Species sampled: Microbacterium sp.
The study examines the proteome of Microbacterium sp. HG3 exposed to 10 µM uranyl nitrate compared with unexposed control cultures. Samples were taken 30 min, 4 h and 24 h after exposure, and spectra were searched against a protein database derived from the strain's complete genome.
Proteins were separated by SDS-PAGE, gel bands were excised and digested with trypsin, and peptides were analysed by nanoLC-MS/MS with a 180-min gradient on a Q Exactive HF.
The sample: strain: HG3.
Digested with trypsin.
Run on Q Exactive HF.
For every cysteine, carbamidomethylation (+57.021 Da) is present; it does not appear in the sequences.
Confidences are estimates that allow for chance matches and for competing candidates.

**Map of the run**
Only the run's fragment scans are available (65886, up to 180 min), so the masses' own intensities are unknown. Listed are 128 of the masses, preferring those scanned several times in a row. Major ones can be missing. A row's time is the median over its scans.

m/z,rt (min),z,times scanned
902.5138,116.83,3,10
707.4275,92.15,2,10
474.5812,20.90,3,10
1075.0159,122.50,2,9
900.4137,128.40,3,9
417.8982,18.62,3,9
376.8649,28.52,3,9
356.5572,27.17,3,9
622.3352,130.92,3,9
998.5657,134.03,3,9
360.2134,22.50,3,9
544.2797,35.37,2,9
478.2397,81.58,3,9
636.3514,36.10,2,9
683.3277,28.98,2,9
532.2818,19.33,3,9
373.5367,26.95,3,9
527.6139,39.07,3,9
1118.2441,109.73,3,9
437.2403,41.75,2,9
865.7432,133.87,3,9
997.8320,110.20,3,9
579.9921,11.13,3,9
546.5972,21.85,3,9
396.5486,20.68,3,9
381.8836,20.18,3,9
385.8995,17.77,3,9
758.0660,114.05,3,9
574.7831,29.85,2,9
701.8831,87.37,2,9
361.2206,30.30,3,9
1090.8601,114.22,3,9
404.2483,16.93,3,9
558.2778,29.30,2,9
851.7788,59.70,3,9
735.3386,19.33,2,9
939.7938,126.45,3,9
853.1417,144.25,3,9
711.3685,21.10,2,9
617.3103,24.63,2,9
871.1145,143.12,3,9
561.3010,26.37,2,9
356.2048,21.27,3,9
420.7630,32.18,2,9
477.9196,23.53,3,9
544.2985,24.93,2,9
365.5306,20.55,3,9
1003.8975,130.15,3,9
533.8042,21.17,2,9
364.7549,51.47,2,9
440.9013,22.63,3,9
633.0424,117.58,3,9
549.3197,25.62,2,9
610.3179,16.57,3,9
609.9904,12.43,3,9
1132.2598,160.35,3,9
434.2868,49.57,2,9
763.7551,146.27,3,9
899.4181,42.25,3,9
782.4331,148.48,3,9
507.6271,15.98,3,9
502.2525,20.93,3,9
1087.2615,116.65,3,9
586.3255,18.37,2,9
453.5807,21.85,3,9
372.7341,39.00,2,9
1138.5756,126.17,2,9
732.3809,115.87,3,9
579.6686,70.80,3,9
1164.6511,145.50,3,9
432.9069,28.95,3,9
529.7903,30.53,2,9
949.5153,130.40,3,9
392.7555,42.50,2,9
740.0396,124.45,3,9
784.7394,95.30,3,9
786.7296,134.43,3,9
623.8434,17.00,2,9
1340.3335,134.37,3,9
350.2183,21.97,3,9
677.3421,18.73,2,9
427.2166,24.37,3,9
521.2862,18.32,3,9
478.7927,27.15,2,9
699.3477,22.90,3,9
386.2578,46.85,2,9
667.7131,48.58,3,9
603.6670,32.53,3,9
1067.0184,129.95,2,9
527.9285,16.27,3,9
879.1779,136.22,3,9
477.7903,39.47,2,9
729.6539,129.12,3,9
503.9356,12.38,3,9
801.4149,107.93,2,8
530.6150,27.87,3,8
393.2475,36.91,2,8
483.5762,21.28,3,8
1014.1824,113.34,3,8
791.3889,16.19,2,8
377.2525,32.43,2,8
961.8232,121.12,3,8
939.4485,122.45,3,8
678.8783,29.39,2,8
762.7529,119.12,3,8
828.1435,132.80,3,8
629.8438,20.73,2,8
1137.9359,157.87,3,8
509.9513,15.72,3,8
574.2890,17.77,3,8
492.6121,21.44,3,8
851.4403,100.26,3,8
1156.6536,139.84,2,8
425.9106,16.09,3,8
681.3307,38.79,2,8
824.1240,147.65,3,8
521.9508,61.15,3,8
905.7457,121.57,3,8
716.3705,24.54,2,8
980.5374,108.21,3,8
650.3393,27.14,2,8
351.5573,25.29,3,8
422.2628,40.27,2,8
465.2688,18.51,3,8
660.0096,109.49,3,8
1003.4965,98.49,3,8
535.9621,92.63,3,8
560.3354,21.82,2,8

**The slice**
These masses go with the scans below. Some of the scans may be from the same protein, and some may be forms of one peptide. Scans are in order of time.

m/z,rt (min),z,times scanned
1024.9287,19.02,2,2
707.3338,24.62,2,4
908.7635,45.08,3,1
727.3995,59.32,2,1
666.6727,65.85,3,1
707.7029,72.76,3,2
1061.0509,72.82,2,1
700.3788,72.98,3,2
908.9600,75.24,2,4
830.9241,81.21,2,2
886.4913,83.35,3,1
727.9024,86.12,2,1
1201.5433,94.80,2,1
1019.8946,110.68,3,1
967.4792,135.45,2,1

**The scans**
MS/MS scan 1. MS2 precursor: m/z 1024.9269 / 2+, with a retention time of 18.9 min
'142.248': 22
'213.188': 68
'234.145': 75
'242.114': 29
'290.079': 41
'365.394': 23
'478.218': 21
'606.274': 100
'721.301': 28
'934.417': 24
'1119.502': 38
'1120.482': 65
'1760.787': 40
Fragment annotation: 234.145: y2 +SK | 478.218: y4 +ED | 606.274: y6 +GA | 721.301: y7 +D | 934.417: y9 +NV | 1119.502: y11 +NA | 290.079: b2 +EC | 242.114: PGS internal
Putative peptide: ECPGSANDVNANVDGAEDSK
Assignment confidence: 90%

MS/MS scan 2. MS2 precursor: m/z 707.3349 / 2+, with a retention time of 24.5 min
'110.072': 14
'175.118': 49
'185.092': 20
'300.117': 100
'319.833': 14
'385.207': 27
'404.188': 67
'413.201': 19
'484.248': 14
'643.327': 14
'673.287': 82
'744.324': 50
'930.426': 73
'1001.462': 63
Fragment annotation: 175.118: y1 +R | 404.188: y4 +GGD | 673.287: y7 +PGD | 744.324: y8 +A | 930.426: y10 +SV | 1001.462: y11 +A | 185.092: b2 +PS | 300.117: b3 +D | 413.201: b4 +I | 385.207: a4
Putative peptide: PSDIASVAPGDGGDR
Assignment confidence: 99%

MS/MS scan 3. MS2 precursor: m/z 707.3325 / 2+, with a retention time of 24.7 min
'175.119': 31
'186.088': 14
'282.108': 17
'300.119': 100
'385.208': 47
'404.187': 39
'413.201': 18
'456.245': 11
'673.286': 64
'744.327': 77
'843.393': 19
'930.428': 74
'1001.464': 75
The same precursor as scan 2 and at about the same time. Shared peaks include that scan's b3, b4, y1, y4, y7, y8, y10 and y11.
Fragment annotation: 175.119: y1 +R | 404.187: y4 +GGD | 673.286: y7 +PGD | 744.327: y8 +A | 843.393: y9 +V | 930.428: y10 +S | 1001.464: y11 +A | 300.119: b3 +PSD | 413.201: b4 +I | 282.108: b3-H2O | 385.208: a4
Putative peptide: PSDIASVAPGDGGDR
Assignment confidence: 99%

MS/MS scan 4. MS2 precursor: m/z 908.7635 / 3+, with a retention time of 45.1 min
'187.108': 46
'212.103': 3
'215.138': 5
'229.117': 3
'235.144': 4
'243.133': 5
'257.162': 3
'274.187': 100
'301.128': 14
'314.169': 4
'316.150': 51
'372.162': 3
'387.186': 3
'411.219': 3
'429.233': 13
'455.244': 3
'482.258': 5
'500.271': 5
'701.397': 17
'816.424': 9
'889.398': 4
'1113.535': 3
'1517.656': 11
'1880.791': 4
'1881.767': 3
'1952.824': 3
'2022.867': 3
Fragment annotation: 274.187: y2 +VR | 701.397: y7 | 816.424: y8 +D | 187.108: b2 +SV | 316.150: b3 +E | 429.233: b4 +L | 500.271: b5 +A | 1113.535: b11 | 257.162: y2-NH3 | 411.219: b4-H2O | 482.258: b5-H2O | 215.138: EL-CO internal | 229.117: VE internal | 243.133: EL internal | 314.169: ELA internal
Putative peptide: SVELAAGELDQGQHDRSDDALGADVR
Assignment confidence: 90%
Source protein: Glycosyltransferase family 2 protein (F6W70_05895, A0AAD3X5U6, Microbacterium maritypicum)

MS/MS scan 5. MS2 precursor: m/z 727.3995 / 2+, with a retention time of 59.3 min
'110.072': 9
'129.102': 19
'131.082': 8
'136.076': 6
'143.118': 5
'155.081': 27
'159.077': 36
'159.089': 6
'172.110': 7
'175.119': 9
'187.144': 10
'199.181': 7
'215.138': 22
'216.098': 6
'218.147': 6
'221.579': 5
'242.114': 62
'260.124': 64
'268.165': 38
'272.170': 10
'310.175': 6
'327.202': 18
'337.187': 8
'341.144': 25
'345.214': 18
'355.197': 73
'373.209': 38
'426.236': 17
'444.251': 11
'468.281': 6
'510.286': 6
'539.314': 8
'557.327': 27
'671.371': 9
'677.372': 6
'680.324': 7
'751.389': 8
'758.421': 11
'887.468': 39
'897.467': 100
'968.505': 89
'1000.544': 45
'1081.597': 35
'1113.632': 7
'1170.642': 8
Fragment annotation: 218.147: y2 +AK | 671.371: y6 | 968.505: y9 +APE | 1081.597: y10 +I | 159.077: b2 +SA | 260.124: b3 +T | 373.209: b4 +L | 557.327: b6 +IA | 897.467: b9 +PEN | 129.102: y1-H2O | 242.114: b3-H2O | 355.197: b4-H2O | 468.281: b5-H2O | 539.314: b6-H2O | 131.082: a2 | 345.214: a4 | 187.144: TL-CO internal | 215.138: TL internal | 680.324: PENPLE internal
Putative peptide: SATLIAPENPLEAK
Assignment confidence: 99%
Another precursor seems to contribute: DAPGLLENTVATPR, charge 2, m/z 727.38; its peaks: 175.119: y1 | 272.170: y2 | 341.144: b4 | 1000.544: y9 | 1113.632: y10 | 1170.642: y11

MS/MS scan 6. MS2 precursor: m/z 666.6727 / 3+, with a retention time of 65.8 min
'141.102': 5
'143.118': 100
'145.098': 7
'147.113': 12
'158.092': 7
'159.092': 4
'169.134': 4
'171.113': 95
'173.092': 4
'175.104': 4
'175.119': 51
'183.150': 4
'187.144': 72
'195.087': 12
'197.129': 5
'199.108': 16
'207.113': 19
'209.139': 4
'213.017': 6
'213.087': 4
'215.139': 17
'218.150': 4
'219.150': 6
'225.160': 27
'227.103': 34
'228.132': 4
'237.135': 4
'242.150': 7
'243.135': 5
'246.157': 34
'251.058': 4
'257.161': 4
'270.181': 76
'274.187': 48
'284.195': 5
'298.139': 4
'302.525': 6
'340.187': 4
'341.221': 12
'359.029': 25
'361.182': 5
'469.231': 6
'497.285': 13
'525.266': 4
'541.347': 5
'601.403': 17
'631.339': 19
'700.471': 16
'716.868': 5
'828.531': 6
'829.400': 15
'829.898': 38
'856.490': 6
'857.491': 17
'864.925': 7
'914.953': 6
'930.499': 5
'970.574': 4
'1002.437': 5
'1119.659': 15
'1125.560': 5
Fragment annotation: 175.119: y1 +R | 631.339: y5 | 829.400: y15 2+ | 864.925: y16 2+ +A | 171.113: b2 +GL | 270.181: b3 +V | 341.221: b4 +A | 158.092: y1-NH3 | 1002.437: y9-NH3 | 143.118: a2 | 284.195: LVA internal | 298.139: APE internal | 340.187: PEI internal | 469.231: PEIE internal | 159.092: Imm-W
Putative peptide: GLVAPEIEAVESGDGRGWR
Assignment confidence: 90%

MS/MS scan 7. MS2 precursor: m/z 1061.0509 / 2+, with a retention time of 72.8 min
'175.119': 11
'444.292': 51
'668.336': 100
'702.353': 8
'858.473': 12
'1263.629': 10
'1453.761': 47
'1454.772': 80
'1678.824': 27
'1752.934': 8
Fragment annotation: 175.119: y1 +R | 444.292: y4 +LGV | 858.473: y8 | 1453.761: y15 | 668.336: b6 | 1263.629: b13 | 1454.772: y15 M+1
Putative peptide: DALRPDPALAGADEGLDLGVR
Assignment confidence: 60%
Close rivals: none of these 40%
Source protein: Glycosyltransferase family 2 protein (F6W70_05895, A0AAD3X5U6, Microbacterium maritypicum), if the peptide is right

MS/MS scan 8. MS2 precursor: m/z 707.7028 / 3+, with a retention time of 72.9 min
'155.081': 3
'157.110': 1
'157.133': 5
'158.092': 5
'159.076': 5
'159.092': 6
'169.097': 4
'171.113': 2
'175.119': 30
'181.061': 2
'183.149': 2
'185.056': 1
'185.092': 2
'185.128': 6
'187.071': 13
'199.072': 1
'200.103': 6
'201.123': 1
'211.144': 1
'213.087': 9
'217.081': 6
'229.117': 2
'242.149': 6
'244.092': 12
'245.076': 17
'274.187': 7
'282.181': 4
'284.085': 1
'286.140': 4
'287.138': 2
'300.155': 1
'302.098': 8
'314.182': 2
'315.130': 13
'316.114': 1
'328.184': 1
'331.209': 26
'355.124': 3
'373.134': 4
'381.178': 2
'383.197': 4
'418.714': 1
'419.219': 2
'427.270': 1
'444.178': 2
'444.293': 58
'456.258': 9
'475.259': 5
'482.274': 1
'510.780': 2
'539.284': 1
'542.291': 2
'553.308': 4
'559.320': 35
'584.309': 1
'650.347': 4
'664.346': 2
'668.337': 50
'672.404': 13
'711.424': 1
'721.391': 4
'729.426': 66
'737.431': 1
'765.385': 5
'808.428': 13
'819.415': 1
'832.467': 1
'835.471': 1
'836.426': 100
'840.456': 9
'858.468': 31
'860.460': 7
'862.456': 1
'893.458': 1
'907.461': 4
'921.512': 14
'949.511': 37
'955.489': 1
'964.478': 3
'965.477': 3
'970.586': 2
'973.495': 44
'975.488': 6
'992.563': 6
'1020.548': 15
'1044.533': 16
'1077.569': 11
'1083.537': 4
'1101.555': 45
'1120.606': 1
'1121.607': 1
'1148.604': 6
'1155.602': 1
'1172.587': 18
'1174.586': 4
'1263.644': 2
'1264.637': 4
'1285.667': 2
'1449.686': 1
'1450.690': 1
Fragment annotation: 175.119: y1 +R | 274.187: y2 +V | 331.209: y3 +G | 444.293: y4 +L | 559.320: y5 +D | 672.404: y6 +L | 729.426: y7 +G | 858.468: y8 +E | 973.495: y9 +D | 1044.533: y10 +A | 1101.555: y11 +G | 1172.587: y12 +A | 1285.667: y13 +L | 187.071: b2 +DA | 300.155: b3 +L | 456.258: b4 +R | 553.308: b5 +P | 668.337: b6 +D | 765.385: b7 +P | 383.197: b7 2+ | 836.426: b8 +A | 418.714: b8 2+ | 949.511: b9 +L | 475.259: b9 2+ | 1020.548: b10 +A | 510.780: b10 2+ | 1077.569: b11 +G | 539.284: b11 2+ | 1148.604: b12 +A | 1263.644: b13 +D | 1449.686: b15 +EG | 157.110: y1-H2O | 158.092: y1-NH3 | 314.182: y3-NH3 | 427.270: y4-NH3 | 542.291: y5-NH3 | 840.456: y8-H2O | 955.489: y9-H2O | 1083.537: y11-H2O | 965.477: b20-NH3 2+ | 159.076: a2 | 808.428: a8 | 921.512: a9 | 1120.606: a12 | 157.133: AL-CO internal | 169.097: PA internal | 171.113: GL internal | 185.092: PD-CO internal | 185.128: AL internal | 200.103: AGA internal | 201.123: LD-CO internal | 213.087: PD internal | 217.081: DE-CO internal | 229.117: LD internal | 242.149: LAG internal | 244.092: GAD internal | 245.076: DE internal | 282.181: PAL internal | 284.085: DEG-H2O internal | 286.140: GLD internal | 302.098: DEG internal | 315.130: AGAD internal | 316.114: ADE internal | 373.134: GADE internal | 381.178: PDPA internal | 482.274: LRPD internal | 1121.607: a12 M+1 | 1450.690: b15 M+1
Putative peptide: DALRPDPALAGADEGLDLGVR
Assignment confidence: 99%
Source protein: Glycosyltransferase family 2 protein (F6W70_05895, A0AAD3X5U6, Microbacterium maritypicum)

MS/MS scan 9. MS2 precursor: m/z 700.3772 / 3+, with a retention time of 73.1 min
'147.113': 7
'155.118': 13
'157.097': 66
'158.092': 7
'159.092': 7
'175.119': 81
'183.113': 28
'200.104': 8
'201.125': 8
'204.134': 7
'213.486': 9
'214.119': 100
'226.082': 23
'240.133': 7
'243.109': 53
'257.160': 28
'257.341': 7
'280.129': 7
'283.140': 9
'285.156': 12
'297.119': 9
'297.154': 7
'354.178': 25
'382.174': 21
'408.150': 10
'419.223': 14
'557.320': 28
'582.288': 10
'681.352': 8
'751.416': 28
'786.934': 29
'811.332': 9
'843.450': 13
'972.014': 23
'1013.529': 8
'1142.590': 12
Fragment annotation: 175.119: y1 +R | 557.320: y4 +PWV | 751.416: y12 2+ | 786.934: y13 2+ +A | 972.014: y17 2+ | 157.097: b2 +GV | 214.119: b3 +G | 285.156: b4 +A | 158.092: y1-NH3 | 257.160: y2-NH3 | 382.174: b5-NH3 | 200.104: QA internal | 243.109: NQ internal | 159.092: Imm-W
Putative peptide: GVGANQATLQEGLFRPWVR
Assignment confidence: 90%

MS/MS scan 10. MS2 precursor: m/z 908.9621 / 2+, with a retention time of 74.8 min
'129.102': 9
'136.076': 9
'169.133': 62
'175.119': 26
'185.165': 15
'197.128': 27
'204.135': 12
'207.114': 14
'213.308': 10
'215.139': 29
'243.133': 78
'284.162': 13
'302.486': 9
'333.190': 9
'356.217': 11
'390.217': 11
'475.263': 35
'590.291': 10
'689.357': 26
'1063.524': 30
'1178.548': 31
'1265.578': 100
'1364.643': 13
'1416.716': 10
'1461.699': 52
Fragment annotation: 175.119: y1 +R | 333.190: y3 +GT | 475.263: y5 +AA | 590.291: y6 +D | 689.357: y7 +V | 1063.524: y10 +CTI | 1178.548: y11 +D | 1265.578: y12 +S | 1364.643: y13 +V | 1461.699: y14 +P | 243.133: b2 +LE | 356.217: b3 +L | 215.139: a2 | 169.133: PV-CO internal | 197.128: PV internal | 284.162: PVS internal
Putative peptide: LELPVSDCTIVDAAGTR
Assignment confidence: 99%

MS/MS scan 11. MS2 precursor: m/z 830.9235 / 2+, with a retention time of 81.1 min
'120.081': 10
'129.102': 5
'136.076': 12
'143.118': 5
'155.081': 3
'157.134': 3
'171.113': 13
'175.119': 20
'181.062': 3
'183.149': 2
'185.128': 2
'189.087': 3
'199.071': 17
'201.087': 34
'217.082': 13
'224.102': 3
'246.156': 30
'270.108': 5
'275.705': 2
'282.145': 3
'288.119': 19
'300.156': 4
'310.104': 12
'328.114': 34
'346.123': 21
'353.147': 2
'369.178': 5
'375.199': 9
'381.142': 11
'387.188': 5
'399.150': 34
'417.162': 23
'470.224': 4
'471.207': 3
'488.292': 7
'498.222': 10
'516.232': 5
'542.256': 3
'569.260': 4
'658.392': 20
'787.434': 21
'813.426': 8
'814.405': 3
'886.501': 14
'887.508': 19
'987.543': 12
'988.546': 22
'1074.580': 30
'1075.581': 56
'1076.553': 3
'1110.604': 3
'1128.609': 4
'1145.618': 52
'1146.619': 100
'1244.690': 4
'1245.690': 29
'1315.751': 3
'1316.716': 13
Fragment annotation: 175.119: y1 +R | 246.156: y2 +A | 375.199: y3 +E | 658.392: y6 +GII | 787.434: y7 +E | 886.501: y8 +V | 987.543: y9 +T | 1074.580: y10 +S | 1145.618: y11 +A | 1244.690: y12 +V | 217.082: b2 +ES | 346.123: b3 +E | 417.162: b4 +A | 516.232: b5 +V | 199.071: b2-H2O | 328.114: b3-H2O | 399.150: b4-H2O | 498.222: b5-H2O | 569.260: b6-H2O | 189.087: a2 | 143.118: AV-CO internal | 171.113: AV internal | 201.087: EA internal | 270.108: SEA-H2O internal | 282.145: EAV-H2O internal | 288.119: SEA internal | 300.156: EAV internal | 387.188: SEAV internal
Putative peptide: ESEAVASTVEGIIEAR
Assignment confidence: 99%
Source protein: Glycosyltransferase family 2 protein (F6W70_05895, A0AAD3X5U6, Microbacterium maritypicum)

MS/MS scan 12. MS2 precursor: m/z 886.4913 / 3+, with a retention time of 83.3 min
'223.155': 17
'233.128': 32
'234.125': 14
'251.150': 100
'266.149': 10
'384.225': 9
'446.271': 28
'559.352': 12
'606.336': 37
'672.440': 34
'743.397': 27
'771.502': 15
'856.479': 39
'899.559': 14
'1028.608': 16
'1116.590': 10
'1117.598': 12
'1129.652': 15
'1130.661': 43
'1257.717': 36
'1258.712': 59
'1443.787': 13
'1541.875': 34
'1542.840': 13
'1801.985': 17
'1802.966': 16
Fragment annotation: no ion series assigned
Putative peptide: unidentified

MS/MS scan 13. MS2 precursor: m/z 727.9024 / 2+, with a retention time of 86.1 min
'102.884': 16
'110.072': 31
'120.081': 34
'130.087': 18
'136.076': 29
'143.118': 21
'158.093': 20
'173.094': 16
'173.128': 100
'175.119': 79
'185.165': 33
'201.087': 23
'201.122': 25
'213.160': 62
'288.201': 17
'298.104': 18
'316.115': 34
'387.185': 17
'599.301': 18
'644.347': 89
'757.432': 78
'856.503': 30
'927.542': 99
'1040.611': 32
Fragment annotation: 175.119: y1 +R | 644.347: y6 | 757.432: y7 +L | 856.503: y8 +V | 927.542: y9 +A | 1040.611: y10 +L | 201.087: b2 +EA | 316.115: b3 +D | 599.301: b6 +VLA | 158.093: y1-NH3 | 298.104: b3-H2O | 173.094: a2 | 185.165: VL-CO internal | 213.160: VL internal
Putative peptide: EADVLAVLGGNLQR
Assignment confidence: 99%

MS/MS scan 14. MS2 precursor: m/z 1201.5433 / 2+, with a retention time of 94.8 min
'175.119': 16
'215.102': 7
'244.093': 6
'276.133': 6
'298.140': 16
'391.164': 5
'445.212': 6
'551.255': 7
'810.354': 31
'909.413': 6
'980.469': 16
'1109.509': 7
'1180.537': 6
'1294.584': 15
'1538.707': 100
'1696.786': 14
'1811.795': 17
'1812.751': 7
Fragment annotation: 175.119: y1 +R | 551.255: y4 +NFD | 810.354: y6 +CV | 909.413: y7 +V | 980.469: y8 +A | 1109.509: y9 +E | 1180.537: y10 +A | 1294.584: y11 +N | 1538.707: y13 +PF | 1696.786: y15 +GT | 1811.795: y16 +D | 215.102: b2 +DV | 298.140: b3-H2O | 445.212: b4-H2O | 244.093: QD internal | 276.133: FQ internal | 391.164: FQD internal
Putative peptide: DVTFQDGTPFNAEAVCVNFDR
Assignment confidence: 99%
Source protein: ABC transporter substrate-binding protein (NMQ05_03915, A0ACD4B8U1, Microbacterium maritypicum)

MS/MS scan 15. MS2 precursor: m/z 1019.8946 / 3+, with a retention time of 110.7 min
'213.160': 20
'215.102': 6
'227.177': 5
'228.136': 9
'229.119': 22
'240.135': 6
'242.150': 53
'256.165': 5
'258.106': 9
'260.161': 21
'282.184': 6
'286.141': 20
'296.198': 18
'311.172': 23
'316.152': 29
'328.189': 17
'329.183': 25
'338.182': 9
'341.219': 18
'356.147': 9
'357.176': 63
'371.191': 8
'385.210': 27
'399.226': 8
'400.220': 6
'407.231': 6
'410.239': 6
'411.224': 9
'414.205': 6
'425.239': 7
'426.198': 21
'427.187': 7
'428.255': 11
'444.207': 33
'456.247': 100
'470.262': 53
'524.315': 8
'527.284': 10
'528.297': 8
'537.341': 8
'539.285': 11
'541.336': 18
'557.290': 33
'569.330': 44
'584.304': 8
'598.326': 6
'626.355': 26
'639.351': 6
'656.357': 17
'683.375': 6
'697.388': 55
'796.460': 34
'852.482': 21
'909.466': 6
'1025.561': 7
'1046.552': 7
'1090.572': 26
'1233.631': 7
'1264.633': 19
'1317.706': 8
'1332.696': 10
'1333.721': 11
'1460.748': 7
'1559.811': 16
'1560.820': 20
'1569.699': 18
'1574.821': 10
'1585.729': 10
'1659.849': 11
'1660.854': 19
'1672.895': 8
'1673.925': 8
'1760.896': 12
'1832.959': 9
Fragment annotation: no ion series assigned
Putative peptide: no confident match
Seems to contain ions of: AVVDAIGAVQTGPGDRPVEPVVLQSIDIVAA, charge 3, m/z 1019.56; its peaks: 260.161: y3 | 385.210: b4 | 456.247: b5 | 569.330: b6 | 626.355: b7 | 697.388: b8 | 796.460: b9 | 1025.561: b11 | 1832.959: b19

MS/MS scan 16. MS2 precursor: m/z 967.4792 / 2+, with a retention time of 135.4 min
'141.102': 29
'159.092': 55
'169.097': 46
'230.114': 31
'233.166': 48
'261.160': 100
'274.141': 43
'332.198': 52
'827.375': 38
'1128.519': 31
Fragment annotation: 827.375: y6 | 261.160: b2 +LF | 332.198: b3 +A | 233.166: a2 | 230.114: TQ internal | 159.092: Imm-W
Putative peptide: LFAFNTLTQAMESFWK
Assignment confidence: 60%
Close rivals: none of these 40%

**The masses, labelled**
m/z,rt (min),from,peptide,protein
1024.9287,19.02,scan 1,ECPGSANDVNANVDGAEDSK,-
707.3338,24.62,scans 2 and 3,PSDIASVAPGDGGDR,-
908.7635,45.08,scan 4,SVELAAGELDQGQHDRSDDALGADVR,Glycosyltransferase family 2 protein (A0AAD3X5U6)
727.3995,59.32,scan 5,SATLIAPENPLEAK,-
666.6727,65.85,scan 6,GLVAPEIEAVESGDGRGWR,-
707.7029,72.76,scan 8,DALRPDPALAGADEGLDLGVR,Glycosyltransferase family 2 protein (A0AAD3X5U6)
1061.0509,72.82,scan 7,DALRPDPALAGADEGLDLGVR (uncertain),"Glycosyltransferase family 2 protein (A0AAD3X5U6), if the peptide is right"
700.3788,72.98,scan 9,GVGANQATLQEGLFRPWVR,-
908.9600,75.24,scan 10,LELPVSDCTIVDAAGTR,-
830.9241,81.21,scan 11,ESEAVASTVEGIIEAR,Glycosyltransferase family 2 protein (A0AAD3X5U6)
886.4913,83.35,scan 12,unlabelled,-
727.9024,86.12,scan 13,EADVLAVLGGNLQR,-
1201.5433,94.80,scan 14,DVTFQDGTPFNAEAVCVNFDR,ABC transporter substrate-binding protein (A0ACD4B8U1)
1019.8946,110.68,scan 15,unlabelled,-
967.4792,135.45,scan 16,LFAFNTLTQAMESFWK (uncertain),-

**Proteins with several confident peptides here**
- Scans 4, 8 and 11: 3 peptides of Glycosyltransferase family 2 protein (F6W70_05895, A0AAD3X5U6, Microbacterium maritypicum). These scans cover residues 51-66, 144-169 and 179-199 of its 1004 residues. Scan 7 may belong here too.